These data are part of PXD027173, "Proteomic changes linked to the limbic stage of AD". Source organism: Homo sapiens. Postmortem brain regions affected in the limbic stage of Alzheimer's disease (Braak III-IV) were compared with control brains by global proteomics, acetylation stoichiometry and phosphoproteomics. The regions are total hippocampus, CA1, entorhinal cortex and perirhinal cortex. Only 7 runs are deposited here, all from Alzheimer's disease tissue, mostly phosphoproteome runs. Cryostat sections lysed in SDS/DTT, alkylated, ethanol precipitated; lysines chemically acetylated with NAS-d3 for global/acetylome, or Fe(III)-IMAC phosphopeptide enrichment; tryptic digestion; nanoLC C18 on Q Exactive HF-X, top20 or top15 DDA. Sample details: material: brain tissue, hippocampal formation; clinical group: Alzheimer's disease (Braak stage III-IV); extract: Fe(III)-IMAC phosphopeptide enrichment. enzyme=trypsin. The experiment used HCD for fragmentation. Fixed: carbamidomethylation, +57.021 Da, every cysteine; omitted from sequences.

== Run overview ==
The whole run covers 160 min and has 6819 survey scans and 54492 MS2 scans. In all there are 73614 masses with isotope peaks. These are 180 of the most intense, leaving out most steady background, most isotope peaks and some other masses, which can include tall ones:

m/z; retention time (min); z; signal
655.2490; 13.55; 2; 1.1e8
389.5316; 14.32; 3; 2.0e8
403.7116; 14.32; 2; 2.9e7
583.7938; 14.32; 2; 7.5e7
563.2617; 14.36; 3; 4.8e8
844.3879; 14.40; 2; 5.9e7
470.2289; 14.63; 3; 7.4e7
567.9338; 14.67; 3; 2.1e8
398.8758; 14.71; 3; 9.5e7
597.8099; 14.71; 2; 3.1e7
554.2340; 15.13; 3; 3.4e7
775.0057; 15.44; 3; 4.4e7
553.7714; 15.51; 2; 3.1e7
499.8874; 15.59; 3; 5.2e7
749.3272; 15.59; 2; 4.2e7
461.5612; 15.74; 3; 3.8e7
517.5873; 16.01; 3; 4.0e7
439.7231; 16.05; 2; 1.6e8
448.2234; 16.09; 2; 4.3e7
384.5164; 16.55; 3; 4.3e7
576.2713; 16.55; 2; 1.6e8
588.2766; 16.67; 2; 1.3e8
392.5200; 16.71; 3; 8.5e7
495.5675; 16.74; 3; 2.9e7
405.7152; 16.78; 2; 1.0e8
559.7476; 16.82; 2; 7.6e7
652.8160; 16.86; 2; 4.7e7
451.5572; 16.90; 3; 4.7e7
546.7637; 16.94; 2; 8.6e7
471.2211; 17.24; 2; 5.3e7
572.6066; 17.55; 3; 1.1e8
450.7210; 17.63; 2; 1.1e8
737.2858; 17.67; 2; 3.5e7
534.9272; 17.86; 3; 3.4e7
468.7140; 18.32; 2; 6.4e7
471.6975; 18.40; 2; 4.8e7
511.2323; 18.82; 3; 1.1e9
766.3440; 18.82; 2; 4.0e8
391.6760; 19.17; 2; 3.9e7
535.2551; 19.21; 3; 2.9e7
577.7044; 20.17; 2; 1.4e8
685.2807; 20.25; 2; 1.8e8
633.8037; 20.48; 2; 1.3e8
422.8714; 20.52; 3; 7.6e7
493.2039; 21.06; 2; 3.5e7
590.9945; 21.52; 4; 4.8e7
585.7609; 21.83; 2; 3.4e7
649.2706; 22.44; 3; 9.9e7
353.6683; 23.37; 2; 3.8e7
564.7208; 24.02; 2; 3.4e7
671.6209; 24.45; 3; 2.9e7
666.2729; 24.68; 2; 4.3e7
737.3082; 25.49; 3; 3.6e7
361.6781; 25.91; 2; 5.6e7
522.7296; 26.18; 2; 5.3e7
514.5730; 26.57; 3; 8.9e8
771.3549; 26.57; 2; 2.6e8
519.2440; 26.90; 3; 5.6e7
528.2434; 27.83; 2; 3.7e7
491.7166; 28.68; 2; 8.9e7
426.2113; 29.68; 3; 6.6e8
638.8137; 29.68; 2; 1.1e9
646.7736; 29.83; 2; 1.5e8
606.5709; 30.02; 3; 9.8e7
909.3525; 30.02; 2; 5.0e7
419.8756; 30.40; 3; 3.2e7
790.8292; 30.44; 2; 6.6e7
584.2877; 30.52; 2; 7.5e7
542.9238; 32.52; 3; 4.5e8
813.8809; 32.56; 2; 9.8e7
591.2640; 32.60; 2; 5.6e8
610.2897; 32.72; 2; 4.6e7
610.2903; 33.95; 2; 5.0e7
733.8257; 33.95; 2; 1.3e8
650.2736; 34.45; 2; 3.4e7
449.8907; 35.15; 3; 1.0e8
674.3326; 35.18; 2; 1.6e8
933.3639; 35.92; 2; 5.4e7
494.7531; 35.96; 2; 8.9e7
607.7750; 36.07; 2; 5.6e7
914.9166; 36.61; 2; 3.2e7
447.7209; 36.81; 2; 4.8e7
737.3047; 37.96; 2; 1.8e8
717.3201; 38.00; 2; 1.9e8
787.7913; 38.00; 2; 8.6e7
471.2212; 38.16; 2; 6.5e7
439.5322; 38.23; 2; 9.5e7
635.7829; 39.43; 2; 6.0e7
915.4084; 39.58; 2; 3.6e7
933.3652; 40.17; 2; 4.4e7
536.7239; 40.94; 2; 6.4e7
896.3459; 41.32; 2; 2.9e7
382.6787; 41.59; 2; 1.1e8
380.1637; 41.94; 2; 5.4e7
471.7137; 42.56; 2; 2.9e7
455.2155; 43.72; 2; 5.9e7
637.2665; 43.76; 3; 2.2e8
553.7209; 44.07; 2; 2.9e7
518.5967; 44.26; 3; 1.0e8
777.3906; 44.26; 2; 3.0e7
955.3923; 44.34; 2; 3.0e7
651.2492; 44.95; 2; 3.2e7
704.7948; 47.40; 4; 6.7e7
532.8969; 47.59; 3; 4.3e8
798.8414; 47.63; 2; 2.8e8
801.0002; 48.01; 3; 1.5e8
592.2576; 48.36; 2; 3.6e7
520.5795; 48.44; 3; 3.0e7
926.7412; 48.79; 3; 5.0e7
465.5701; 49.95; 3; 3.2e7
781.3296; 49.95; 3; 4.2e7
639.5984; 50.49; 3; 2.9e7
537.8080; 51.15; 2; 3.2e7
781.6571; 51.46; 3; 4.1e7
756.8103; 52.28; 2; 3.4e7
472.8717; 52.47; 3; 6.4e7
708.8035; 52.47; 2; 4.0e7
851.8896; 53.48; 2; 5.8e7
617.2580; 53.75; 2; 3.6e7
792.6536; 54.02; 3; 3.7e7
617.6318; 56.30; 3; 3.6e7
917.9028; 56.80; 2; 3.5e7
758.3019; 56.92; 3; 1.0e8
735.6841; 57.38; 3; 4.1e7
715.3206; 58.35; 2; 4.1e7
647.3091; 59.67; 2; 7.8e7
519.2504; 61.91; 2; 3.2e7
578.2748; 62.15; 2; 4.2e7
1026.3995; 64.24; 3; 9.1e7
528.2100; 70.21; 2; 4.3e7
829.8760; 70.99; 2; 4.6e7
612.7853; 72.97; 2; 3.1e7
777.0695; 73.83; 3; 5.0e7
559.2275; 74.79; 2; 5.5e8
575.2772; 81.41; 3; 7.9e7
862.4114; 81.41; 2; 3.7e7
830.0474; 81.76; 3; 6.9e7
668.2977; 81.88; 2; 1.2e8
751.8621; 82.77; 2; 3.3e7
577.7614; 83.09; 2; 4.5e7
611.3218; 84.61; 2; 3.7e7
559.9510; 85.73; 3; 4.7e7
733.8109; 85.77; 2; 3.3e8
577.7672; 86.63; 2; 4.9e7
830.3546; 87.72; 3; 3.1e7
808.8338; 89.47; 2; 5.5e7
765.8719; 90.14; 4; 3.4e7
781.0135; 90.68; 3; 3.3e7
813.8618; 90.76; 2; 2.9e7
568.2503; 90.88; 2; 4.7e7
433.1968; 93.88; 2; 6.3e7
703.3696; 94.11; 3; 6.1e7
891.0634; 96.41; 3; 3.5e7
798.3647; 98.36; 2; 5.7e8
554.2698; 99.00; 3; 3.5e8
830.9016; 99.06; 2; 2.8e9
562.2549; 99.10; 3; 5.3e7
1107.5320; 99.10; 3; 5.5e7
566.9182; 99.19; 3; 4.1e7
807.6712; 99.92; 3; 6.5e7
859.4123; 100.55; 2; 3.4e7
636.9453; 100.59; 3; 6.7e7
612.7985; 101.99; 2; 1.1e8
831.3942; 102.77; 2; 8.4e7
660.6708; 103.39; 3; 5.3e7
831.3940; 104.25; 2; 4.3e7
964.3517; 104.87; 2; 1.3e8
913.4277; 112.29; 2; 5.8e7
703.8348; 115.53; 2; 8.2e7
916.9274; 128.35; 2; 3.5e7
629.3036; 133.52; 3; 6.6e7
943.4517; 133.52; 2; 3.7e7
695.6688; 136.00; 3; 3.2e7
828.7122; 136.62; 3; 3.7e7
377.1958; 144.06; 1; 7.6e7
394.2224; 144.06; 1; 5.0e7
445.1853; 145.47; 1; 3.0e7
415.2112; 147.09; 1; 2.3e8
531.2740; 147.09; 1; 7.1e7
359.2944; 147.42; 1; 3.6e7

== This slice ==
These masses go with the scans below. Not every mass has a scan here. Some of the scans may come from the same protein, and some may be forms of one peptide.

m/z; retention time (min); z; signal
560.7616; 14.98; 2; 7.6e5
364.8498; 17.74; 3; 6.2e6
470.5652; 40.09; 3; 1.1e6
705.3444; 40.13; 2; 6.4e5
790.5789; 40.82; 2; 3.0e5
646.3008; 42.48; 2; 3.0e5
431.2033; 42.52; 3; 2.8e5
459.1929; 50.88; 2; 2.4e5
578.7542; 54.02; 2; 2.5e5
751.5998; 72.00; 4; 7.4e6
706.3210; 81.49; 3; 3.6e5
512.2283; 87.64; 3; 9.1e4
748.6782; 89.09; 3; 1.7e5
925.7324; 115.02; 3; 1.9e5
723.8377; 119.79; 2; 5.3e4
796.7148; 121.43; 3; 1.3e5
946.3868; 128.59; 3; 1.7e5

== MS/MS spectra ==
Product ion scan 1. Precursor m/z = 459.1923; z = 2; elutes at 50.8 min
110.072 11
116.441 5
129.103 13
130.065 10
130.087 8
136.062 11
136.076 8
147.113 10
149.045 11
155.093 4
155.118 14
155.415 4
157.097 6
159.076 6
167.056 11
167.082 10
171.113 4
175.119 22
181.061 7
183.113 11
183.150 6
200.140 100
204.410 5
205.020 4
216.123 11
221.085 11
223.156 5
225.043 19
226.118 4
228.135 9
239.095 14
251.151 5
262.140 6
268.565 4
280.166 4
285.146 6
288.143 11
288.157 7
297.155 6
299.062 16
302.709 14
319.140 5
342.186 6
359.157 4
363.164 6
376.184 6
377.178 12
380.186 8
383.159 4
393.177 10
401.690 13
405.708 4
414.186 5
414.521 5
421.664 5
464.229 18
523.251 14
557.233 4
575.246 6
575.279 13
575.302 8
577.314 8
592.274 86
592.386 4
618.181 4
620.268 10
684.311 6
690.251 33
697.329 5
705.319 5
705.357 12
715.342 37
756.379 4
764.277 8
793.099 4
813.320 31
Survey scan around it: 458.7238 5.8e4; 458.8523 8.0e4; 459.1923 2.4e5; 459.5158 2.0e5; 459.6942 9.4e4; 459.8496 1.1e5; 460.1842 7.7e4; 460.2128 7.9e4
Peaks accounted for:
- a2, 200.140
- y5-H3PO4, 592.274
- y5, 690.251
- y4, 523.251
- y1-H2O, 129.103
- y6-H3PO4, 705.357
- y1, 147.113
- b2, 228.135
- y1-NH3, 130.087
- y3, 376.184
- b3-H3PO4, 297.155
- y2, 262.140
- y3-NH3, 359.157
What it could be:
* NIS[+79.9663]FNDK: 0.99
Source protein: Moesin (MSN, P26038) (or a close relative)

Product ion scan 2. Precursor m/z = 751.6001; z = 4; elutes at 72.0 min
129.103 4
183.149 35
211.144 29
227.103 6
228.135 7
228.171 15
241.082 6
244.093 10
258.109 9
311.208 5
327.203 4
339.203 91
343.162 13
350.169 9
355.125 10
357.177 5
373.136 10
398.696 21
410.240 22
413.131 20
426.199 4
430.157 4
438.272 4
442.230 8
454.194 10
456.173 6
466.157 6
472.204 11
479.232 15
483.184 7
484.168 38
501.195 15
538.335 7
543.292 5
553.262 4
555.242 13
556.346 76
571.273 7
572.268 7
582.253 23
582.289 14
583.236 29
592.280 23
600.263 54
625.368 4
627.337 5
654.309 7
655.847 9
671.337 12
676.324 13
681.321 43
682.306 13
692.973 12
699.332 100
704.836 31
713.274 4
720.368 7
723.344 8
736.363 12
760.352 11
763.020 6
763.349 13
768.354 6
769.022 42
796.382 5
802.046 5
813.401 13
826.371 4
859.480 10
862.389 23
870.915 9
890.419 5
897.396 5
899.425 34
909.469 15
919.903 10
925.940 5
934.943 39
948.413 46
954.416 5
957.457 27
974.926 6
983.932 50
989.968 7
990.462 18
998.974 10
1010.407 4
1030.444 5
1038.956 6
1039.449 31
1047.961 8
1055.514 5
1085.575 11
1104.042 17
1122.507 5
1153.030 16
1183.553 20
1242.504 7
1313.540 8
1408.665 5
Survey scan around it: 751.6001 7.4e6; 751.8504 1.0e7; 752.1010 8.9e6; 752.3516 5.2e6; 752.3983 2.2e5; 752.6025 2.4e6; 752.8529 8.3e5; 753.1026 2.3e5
Peaks accounted for:
- int. PLQ, 339.203
- y5, 556.346
- y19++, 983.932
- y18++, 948.413
- b7-NH3, 681.321
- y22+++, 769.022
- y19-H3PO4++, 934.943
- int. PL-CO, 183.149
- y18-H3PO4++, 899.425
- y20-NH3++, 1039.449
- y13++, 704.836
- int. PL, 211.144
- y8, 957.457
- y10++, 592.280
- y16++, 862.389
- b6-NH3, 582.253
- int. PLQA, 410.240
- y10, 1183.553
- y22-H3PO4++, 1104.042
- y22++, 1153.030
- y8++, 479.232
- int. PLQAGD, 582.289
- y16-H3PO4++, 813.401
- y12++, 676.324
- y10-H3PO4, 1085.575
- y14-H2O++, 760.352
- y20-H3PO4++, 998.974
- int. GEEG, 373.136
- y8-H3PO4, 859.480
- b3-NH3, 355.125
- y17++, 919.903
- int. EN, 244.093
- b2, 258.109
- y13-H3PO4++, 655.847
- y17-H3PO4++, 870.915
- y6, 723.344
- y20++, 1047.961
- int. GAV, 228.135
- b5-NH3, 483.184
- y14-H3PO4++, 720.368
- y5-H2O, 538.335
- y19-H2O++, 974.926
- b2-NH3, 241.082
- y20-H2O++, 1038.956
- int. PE, 227.103
- y23+++, 802.046
- y21-H3PO4++, 1055.514
- y13, 1408.665
- y10-H3PO4++, 543.292
- y12-H3PO4++, 627.337
- int. VPLQ, 438.272
- y6-H3PO4, 625.368
- y1-H2O, 129.103
- int. GAVV, 327.203
What it could be:
* QENGAVVPLQAGDGEEGPAPEPHS[+79.9663]PPSKK with an M+1 precursor: 0.90
Source protein: Proline-rich transmembrane protein 2 (PRRT2, Q7Z6L0)

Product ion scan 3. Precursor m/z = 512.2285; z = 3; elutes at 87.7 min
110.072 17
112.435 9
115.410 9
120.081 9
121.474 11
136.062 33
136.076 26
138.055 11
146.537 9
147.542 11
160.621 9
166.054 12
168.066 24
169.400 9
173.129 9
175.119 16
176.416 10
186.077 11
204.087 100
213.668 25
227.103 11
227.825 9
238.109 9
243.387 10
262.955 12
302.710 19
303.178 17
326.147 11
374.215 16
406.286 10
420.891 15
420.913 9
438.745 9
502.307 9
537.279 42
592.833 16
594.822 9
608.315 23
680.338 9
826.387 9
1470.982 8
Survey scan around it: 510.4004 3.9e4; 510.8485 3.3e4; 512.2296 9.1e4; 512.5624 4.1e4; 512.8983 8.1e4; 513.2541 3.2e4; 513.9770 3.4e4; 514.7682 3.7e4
Peaks accounted for:
- y5, 537.279
- imm Y, 136.076
- y6, 608.315
- y3, 303.178
- y1, 175.119
- y4, 374.215
- b5-H3PO4, 326.147
- y8, 826.387
What it could be:
* AGAGS[+79.9663]ATLSMAYAGAR: 0.50
* AGAGSAT[+79.9663]LSMAYAGAR: 0.35
* something unlisted: 0.15
Positional isomers that this scan does not fully resolve.
Source protein: Malate dehydrogenase, mitochondrial (MDH2, P40926)

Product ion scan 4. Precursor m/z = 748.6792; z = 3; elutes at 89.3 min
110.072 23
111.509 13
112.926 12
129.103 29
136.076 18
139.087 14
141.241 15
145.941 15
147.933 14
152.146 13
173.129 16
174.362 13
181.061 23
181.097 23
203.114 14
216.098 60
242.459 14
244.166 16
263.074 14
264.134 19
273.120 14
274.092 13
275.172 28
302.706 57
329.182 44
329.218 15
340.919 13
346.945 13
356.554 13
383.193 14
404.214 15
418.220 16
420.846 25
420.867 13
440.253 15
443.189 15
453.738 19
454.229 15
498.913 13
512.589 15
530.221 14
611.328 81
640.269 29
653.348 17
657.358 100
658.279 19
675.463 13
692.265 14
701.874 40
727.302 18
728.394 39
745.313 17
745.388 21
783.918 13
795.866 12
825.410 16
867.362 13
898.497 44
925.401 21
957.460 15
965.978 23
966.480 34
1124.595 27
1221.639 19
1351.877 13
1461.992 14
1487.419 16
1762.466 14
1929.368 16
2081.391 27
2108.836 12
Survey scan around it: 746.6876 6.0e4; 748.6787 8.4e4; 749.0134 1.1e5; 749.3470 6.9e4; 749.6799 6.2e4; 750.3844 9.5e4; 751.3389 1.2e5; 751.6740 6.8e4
Peaks accounted for:
- y7, 657.358
- y13++, 611.328
- b2, 216.098
- y10, 898.497
- y7++, 329.182
- y8, 728.394
- y22-H3PO4++ isotope, 966.480
- y1-H2O, 129.103
- b8-H2O, 640.269
- y3, 275.172
- y12, 1124.595
- y22-H3PO4++, 965.978
- b11-H3PO4, 925.401
- b8, 658.279
- y13, 1221.639
- b9-H3PO4, 727.302
- y4, 404.214
- int. PGVEA, 454.229
- b3, 273.120
- int. PGVE, 383.193
What it could be:
* SQGGGDGVS[+79.9663]PTPPEGLAPGVEAGK: 0.45
* SQGGGDGVSPT[+79.9663]PPEGLAPGVEAGK: 0.45
Positional isomers that this scan does not fully resolve.
Source protein: Active breakpoint cluster region-related protein (ABR, Q12979)

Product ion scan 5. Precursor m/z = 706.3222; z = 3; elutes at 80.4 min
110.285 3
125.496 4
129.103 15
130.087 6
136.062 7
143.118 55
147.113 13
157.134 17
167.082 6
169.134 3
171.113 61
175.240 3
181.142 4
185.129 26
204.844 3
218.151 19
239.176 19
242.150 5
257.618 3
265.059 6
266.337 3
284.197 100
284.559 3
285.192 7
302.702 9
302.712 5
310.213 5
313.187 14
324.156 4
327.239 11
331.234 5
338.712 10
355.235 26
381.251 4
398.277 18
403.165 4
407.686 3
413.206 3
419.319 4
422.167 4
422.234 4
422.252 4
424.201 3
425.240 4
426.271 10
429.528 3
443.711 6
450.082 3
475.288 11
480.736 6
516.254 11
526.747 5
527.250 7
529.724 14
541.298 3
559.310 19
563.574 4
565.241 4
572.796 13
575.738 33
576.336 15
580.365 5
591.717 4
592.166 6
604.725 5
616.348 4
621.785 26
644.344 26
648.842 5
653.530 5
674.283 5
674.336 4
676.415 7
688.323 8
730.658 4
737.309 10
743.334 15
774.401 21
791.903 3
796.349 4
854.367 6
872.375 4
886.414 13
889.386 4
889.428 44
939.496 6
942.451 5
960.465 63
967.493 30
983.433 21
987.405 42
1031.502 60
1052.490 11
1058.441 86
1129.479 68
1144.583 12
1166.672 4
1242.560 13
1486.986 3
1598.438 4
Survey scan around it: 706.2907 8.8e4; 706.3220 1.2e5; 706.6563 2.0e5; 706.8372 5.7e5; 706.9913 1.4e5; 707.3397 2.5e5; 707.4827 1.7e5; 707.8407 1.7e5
Peaks accounted for:
- y10++, 575.738
- b8, 967.493
- b5, 644.344
- y5, 559.310
- y1-H2O, 129.103
- y8, 886.414
- y1, 147.113
- y10-H3PO4, 1052.490
- y13++, 737.309
- y13-H3PO4++, 688.323
- y10-H3PO4++ isotope, 527.250
- y8++, 443.711
- y1-NH3, 130.087
- a8, 939.496
- y10-H3PO4++, 526.747
- a5, 616.348
- y6, 674.336
- y5-H2O, 541.298
- b4-NH3++, 257.618
What it could be:
* KLECLPPEPS[+79.9663]PDDPESVK: 0.90
Source protein: FAS-associated factor 2 (FAF2, Q96CS3)

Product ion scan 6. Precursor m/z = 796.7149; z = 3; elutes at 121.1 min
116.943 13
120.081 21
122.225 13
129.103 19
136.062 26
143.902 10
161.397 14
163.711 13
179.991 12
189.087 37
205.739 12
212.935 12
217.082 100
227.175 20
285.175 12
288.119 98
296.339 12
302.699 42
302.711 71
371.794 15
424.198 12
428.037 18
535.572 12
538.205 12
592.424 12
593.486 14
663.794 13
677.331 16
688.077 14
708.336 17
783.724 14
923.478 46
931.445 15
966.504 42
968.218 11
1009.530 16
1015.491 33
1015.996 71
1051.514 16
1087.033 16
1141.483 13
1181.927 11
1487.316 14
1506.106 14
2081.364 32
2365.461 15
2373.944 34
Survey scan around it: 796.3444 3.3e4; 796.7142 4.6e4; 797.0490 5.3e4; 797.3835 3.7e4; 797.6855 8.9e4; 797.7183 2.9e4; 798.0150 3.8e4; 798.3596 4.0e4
Peaks accounted for:
- b2, 217.082
- b3, 288.119
- y18++ isotope, 1015.996
- y7, 923.478
- y18-H3PO4++, 966.504
- a2, 189.087
- y18++, 1015.491
- imm F, 120.081
- y16++, 931.445
What it could be:
* SEAAPASLEGGSLKS[+79.9663]PPPFFYR: 0.50
* something unlisted: 0.50
Source protein: Protein phosphatase Slingshot homolog 1 (SSH1, Q8WYL5), if the peptide is right

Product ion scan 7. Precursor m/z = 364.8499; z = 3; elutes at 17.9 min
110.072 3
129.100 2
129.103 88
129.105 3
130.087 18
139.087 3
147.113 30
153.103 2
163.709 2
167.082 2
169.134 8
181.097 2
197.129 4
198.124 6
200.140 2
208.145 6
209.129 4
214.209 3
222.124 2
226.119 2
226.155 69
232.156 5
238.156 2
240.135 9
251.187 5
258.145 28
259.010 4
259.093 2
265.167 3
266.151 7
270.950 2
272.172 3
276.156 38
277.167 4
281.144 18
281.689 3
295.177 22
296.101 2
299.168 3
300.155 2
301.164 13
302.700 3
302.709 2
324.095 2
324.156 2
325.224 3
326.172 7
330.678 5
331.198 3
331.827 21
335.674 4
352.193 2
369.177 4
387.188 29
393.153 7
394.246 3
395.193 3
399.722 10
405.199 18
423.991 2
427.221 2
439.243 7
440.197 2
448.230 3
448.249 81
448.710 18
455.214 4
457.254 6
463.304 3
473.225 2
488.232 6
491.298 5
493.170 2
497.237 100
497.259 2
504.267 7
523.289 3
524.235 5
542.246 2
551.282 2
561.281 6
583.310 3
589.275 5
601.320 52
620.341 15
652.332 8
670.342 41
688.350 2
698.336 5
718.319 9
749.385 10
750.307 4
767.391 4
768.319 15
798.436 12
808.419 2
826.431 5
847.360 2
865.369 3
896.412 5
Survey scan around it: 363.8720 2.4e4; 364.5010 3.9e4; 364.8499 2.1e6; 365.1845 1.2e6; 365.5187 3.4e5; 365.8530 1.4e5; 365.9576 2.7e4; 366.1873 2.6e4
Peaks accounted for:
- y8++, 497.237
- y1-H2O, 129.103
- y8-H3PO4++, 448.249
- y1, 147.113
- y8+++, 331.827
- y7++, 448.710
- y1-NH3, 130.087
- b6-H3PO4, 620.341
- y7-H3PO4, 798.436
- y7-H3PO4++, 399.722
- b6, 718.319
- a2, 169.134
- y8-H2O++, 488.232
- y7, 896.412
- b2, 197.129
- b4-H3PO4, 395.193
- y7-NH3++, 440.197
- b4, 493.170
What it could be:
* VPT[+79.9663]DPKIDK: 0.70
* something unlisted: 0.30
Source protein: Calcium-responsive transcription factor (CARF, Q8N187), if the peptide is right

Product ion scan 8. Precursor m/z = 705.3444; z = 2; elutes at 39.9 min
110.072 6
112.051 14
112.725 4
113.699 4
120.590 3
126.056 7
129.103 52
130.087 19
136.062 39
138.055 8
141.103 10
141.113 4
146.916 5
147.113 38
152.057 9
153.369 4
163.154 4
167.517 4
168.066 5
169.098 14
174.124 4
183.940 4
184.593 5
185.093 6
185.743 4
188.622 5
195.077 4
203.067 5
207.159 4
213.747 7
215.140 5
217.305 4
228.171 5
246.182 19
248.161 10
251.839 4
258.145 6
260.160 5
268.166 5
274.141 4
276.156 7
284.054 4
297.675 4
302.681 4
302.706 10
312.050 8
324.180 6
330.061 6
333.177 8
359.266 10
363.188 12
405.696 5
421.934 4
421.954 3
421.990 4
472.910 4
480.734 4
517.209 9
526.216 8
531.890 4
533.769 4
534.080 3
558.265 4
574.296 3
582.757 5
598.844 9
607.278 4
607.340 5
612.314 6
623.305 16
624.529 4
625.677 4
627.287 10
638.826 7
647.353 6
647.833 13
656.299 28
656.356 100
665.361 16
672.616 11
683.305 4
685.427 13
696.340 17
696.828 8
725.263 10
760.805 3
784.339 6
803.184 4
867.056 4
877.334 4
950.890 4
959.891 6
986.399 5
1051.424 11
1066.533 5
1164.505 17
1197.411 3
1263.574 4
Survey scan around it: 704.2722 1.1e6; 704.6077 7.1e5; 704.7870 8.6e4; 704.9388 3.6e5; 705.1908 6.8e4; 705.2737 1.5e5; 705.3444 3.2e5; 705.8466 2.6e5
Peaks accounted for:
- p-H3PO4++, 656.356
- y1-H2O, 129.103
- y1, 147.113
- y2, 246.182
- y1-NH3, 130.087
- b10, 1164.505
- p-H2O++, 696.340
- y11++, 647.833
- y6, 685.427
- b9, 1051.424
- b6, 725.263
- b6-H3PO4, 627.287
- y3, 359.266
- y11-H3PO4++, 598.844
- b9-H2O++, 517.209
- b9++, 526.216
- p-NH3++, 696.828
- y11-H2O++, 638.826
- y10++, 612.314
- b10-H3PO4, 1066.533
- y2-H2O, 228.171
- b10++, 582.757
- b11, 1263.574
- b5, 558.265
- b10-H3PO4++, 533.769
What it could be:
* DATNRS[+79.9663]PTQIVK: 0.98
Source protein: Rho GTPase-activating protein 32 (ARHGAP32, A7KAX9)

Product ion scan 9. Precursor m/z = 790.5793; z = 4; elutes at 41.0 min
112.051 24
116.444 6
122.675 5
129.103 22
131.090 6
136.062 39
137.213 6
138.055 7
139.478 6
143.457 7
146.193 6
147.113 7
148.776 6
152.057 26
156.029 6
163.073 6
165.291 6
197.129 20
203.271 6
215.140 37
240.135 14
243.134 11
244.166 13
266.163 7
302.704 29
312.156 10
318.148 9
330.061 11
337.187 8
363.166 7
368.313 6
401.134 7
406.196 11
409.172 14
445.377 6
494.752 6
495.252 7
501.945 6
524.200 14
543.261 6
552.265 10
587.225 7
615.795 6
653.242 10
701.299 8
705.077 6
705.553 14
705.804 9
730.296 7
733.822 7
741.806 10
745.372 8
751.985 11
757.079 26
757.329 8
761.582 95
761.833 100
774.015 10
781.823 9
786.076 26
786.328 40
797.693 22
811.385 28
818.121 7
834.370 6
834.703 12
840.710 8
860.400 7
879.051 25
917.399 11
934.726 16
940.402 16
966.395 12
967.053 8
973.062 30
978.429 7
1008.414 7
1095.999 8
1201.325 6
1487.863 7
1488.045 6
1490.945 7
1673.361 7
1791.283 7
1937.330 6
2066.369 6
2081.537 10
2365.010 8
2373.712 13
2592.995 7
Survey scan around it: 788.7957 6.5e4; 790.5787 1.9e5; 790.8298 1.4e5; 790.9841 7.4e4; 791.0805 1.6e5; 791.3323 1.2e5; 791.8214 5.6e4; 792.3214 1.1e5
Peaks accounted for: none made
What it could be: not identified

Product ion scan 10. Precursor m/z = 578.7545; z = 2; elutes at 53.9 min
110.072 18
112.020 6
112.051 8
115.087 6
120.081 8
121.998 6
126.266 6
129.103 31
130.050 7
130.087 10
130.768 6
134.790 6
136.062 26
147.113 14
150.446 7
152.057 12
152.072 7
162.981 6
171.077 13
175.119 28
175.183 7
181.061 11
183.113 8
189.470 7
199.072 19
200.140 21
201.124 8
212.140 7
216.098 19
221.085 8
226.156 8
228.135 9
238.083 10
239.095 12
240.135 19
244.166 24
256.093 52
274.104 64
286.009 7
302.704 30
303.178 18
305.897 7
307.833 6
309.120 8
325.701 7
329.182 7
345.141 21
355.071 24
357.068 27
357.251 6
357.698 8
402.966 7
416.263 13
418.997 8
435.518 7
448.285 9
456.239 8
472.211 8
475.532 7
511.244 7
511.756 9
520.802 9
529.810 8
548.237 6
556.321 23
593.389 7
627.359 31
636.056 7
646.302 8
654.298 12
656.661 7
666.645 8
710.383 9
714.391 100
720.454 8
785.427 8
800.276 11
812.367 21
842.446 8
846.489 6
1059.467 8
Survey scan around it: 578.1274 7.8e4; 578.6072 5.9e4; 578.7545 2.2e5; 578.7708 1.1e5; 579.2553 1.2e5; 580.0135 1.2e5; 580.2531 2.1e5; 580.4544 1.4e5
Peaks accounted for:
- y7-H3PO4, 714.391
- b3, 274.104
- b3-H2O, 256.093
- y6-H3PO4, 627.359
- y1, 175.119
- y5-H3PO4, 556.321
- y7, 812.367
- b4, 345.141
- int. SGA, 216.098
- b2-H2O, 199.072
- y2, 303.178
- y3, 416.263
- y5, 654.298
- y7-H3PO4++, 357.698
- y9-H3PO4, 842.446
- y8-H3PO4, 785.427
- b1, 130.050
What it could be:
* [+42.0106]-SSGASAS[+79.9663]ALQR: 0.99
Source protein: Guanine nucleotide-binding protein G(I)/G(S)/G(O) subunit gamma-10 (GNG10, P50151)

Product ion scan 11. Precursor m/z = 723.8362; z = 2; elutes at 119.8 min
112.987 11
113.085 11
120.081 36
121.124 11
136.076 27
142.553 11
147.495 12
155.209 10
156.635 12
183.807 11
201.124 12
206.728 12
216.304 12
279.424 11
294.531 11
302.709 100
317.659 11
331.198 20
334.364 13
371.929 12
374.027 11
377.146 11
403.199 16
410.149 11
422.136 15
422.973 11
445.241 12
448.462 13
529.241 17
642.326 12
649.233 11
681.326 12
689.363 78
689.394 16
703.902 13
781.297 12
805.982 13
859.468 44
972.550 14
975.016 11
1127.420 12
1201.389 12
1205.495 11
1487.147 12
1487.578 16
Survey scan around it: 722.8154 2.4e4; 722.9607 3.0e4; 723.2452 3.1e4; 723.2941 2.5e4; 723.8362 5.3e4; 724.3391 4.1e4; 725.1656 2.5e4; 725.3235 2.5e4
Peaks accounted for:
- y6, 689.363
- y8, 859.468
- imm F, 120.081
- imm Y, 136.076
- y3, 331.198
- y9, 972.550
- y4, 445.241
- b4-H3PO4, 377.146
What it could be:
* GSS[+79.9663]YLGIPFNPSK: 0.60
* GS[+79.9663]SYLGIPFNPSK: 0.25
Positional isomers that this scan does not fully resolve.
Source protein: Geranylgeranyl transferase type-1 subunit beta (PGGT1B, P53609)

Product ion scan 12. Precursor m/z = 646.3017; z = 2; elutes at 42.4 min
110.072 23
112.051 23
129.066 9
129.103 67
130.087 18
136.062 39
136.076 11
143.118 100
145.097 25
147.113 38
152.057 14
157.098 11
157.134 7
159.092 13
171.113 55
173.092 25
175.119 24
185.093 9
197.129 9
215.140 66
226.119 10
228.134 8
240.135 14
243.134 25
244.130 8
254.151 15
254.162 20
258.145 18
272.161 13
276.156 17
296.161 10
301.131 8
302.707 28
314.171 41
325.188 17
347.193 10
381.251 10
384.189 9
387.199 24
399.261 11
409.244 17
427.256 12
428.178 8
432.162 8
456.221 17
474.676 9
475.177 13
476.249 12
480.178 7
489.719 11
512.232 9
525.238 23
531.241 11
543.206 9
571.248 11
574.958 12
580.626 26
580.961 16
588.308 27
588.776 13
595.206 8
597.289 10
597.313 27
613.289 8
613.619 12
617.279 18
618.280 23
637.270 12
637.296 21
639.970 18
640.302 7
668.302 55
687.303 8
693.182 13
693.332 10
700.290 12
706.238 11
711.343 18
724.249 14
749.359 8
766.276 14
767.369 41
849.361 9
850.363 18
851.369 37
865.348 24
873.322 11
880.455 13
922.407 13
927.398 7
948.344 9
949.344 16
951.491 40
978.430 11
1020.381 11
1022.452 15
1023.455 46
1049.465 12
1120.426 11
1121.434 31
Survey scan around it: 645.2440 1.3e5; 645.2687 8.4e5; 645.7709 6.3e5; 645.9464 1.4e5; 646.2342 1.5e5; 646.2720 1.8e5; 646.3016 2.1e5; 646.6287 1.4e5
Peaks accounted for:
- y1-H2O, 129.103
- a2, 215.140
- y6-H3PO4, 668.302
- y7-H3PO4, 767.369
- b3, 314.171
- y9-H3PO4, 951.491
- y1, 147.113
- p-H3PO4++, 597.313
- b2, 243.134
- y7, 865.348
- imm H, 110.072
- y9++, 525.238
- p-H2O++, 637.296
- y2-H2O, 258.145
- y1-NH3, 130.087
- y2, 276.156
- b4-H2O, 409.244
- y6, 766.276
- y8-H3PO4, 880.455
- y9-H3PO4++, 476.249
- b4, 427.256
- y9, 1049.465
- a4, 399.261
- y5-H3PO4, 531.241
- y8, 978.430
- y8++, 489.719
- y3, 347.193
- b3-H2O, 296.161
- y7-H3PO4++, 384.189
- b8-H2O, 927.398
What it could be:
* EIAIVHS[+79.9663]DAEK: 0.99
Source protein: Pinin (PNN, Q9H307)

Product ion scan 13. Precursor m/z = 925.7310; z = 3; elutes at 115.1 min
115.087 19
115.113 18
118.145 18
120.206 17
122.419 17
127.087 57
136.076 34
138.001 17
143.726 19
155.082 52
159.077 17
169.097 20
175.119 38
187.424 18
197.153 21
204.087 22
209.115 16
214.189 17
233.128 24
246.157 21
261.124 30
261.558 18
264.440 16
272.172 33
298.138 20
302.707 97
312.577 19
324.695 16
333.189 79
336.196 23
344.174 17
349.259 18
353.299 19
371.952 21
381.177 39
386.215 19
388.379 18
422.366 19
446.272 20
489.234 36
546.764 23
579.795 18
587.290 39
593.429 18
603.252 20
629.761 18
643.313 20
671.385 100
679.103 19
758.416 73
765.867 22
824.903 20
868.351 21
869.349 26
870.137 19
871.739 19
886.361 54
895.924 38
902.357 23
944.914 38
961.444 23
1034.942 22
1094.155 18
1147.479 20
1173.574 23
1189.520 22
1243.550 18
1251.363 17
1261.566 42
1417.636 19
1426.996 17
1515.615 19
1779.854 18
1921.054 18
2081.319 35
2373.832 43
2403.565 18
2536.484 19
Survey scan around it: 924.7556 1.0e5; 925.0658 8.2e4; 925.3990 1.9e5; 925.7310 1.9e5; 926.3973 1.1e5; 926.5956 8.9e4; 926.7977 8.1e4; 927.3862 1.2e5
Peaks accounted for:
- y6, 671.385
- y3, 333.189
- y7, 758.416
- a2, 127.087
- b9, 886.361
- b2, 155.082
- b4, 381.177
- y1, 175.119
- int. PYID, 489.234
- imm Y, 136.076
- b9-H2O isotope, 869.349
- y6++, 336.196
- b9-H2O, 868.351
- y2, 246.157
- y4, 446.272
What it could be:
* GPPEGSETMPYIDES[+79.9663]PTM[+15.9949]SPQLSAR with an M+2 precursor: 0.75
* GPPEGSETMPYIDESPT[+79.9663]M[+15.9949]SPQLSAR with an M+2 precursor: 0.10
* something unlisted: 0.15
Positional isomers that this scan does not fully resolve.
Source protein: Active breakpoint cluster region-related protein (ABR, Q12979)

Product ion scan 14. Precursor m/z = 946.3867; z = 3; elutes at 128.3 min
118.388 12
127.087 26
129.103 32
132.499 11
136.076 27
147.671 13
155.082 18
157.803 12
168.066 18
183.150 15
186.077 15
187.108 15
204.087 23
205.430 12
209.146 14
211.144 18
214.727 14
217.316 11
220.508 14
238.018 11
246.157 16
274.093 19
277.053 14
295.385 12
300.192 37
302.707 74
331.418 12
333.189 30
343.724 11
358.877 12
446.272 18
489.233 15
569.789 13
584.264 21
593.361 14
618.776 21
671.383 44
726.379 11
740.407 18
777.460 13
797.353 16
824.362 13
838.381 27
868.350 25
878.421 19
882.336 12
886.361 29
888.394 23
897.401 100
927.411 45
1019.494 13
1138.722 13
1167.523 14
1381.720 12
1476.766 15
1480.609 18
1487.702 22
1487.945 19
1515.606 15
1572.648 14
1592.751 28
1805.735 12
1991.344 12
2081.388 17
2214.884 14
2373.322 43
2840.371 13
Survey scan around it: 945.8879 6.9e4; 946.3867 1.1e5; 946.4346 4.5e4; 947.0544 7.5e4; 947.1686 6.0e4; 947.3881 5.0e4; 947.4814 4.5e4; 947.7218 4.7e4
Peaks accounted for:
- y16-H3PO4++, 927.411
- y6, 671.383
- y3, 333.189
- b9, 886.361
- y7, 838.381
- imm Y, 136.076
- a2, 127.087
- b9-H2O, 868.350
- y11-H3PO4++, 618.776
- y10++, 584.264
- y13-H3PO4, 1480.609
- y7-H3PO4, 740.407
- y4, 446.272
- b2, 155.082
- y2, 246.157
- y14-H3PO4++, 797.353
- int. PYID, 489.233
- y10, 1167.523
- b15-H3PO4, 1572.648
What it could be:
* GPPEGSETMPYIDES[+79.9663]PTMS[+79.9663]PQLSAR: 0.90
Source protein: Active breakpoint cluster region-related protein (ABR, Q12979)

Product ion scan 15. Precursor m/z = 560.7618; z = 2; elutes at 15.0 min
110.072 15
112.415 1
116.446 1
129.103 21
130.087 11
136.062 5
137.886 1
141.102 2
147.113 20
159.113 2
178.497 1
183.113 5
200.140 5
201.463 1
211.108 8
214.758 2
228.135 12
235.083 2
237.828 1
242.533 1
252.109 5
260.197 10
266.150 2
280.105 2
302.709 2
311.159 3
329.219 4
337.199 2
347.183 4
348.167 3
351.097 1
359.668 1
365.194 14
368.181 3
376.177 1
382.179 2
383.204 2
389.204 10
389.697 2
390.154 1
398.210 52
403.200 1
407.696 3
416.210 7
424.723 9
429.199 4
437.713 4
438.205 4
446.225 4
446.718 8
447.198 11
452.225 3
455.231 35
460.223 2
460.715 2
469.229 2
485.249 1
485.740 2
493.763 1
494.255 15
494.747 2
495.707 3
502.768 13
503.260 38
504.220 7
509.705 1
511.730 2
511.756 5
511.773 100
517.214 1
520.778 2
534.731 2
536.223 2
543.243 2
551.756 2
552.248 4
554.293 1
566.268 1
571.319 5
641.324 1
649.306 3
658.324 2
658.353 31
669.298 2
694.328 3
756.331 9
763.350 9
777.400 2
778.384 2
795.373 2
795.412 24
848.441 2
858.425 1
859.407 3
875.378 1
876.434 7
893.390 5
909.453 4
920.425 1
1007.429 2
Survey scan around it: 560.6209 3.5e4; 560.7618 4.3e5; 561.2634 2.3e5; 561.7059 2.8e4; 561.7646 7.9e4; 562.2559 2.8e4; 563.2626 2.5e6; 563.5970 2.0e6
Peaks accounted for:
- p-H3PO4++, 511.773
- y7-H3PO4++, 398.210
- y8-H3PO4++, 455.231
- y6-H3PO4, 658.353
- y7-H3PO4, 795.412
- y1-H2O, 129.103
- y1, 147.113
- imm H, 110.072
- b3, 365.194
- b2, 228.135
- y7++, 447.198
- y1-NH3, 130.087
- y2, 260.197
- y6, 756.331
- b7-H3PO4, 763.350
- b2-NH3, 211.108
- y8++, 504.220
- b8-H3PO4, 876.434
- y5-H3PO4, 571.319
- y7, 893.390
- int. NH, 252.109
- a2, 200.140
- p-NH3++, 552.248
- y3-H3PO4, 329.219
- y8-H3PO4, 909.453
- b3-H2O, 347.183
- b4, 452.225
- y8-NH3++, 495.707
- b3-NH3, 348.167
- b6, 694.328
- y8, 1007.429
- y5, 669.298
- a3, 337.199
- b7-H3PO4++, 382.179
- p-H2O++, 551.756
- b5, 566.268
- y7-H2O, 875.378
What it could be:
* INHSNQS[+79.9663]IK: 0.99
Source protein: Isoform 2 of Armadillo repeat-containing protein 10 (ARMC10, Q8N2F6-2) (or a close relative)

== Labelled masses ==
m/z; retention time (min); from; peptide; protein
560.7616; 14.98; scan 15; INHSNQS[+79.9663]IK; ARMC10 (or a close relative)
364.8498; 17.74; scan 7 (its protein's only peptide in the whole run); VPT[+79.9663]DPKIDK (uncertain); CARF, if the peptide is right (rests on one peptide)
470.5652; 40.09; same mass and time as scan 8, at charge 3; DATNRS[+79.9663]PTQIVK; ARHGAP32
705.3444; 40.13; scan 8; DATNRS[+79.9663]PTQIVK; ARHGAP32
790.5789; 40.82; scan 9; unknown; -
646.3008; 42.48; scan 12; EIAIVHS[+79.9663]DAEK; PNN
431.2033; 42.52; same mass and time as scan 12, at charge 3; EIAIVHS[+79.9663]DAEK; PNN
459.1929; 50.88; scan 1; NIS[+79.9663]FNDK; MSN (or a close relative)
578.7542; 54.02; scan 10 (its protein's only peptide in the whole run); [+42.0106]-SSGASAS[+79.9663]ALQR; GNG10 (rests on one peptide)
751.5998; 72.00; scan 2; QENGAVVPLQAGDGEEGPAPEPHS[+79.9663]PPSKK with an M+1 precursor; PRRT2
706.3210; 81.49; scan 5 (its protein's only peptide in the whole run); KLECLPPEPS[+79.9663]PDDPESVK; FAF2 (rests on one peptide)
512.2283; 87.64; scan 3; AGAGS[+79.9663]ATLSMAYAGAR (site uncertain); MDH2
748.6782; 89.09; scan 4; SQGGGDGVS[+79.9663]PTPPEGLAPGVEAGK (site uncertain); ABR
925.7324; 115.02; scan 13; GPPEGSETMPYIDES[+79.9663]PTM[+15.9949]SPQLSAR with an M+2 precursor (site uncertain); ABR
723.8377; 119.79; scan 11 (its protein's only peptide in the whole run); GSS[+79.9663]YLGIPFNPSK (site uncertain); PGGT1B (rests on one peptide)
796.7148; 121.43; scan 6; SEAAPASLEGGSLKS[+79.9663]PPPFFYR (uncertain); SSH1, if the peptide is right
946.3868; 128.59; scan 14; GPPEGSETMPYIDES[+79.9663]PTMS[+79.9663]PQLSAR; ABR

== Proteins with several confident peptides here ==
- Scans 4, 13 and 14: 2 peptides of Active breakpoint cluster region-related protein (ABR, Q12979). These scans cover residues 39-87 of its 859 residues.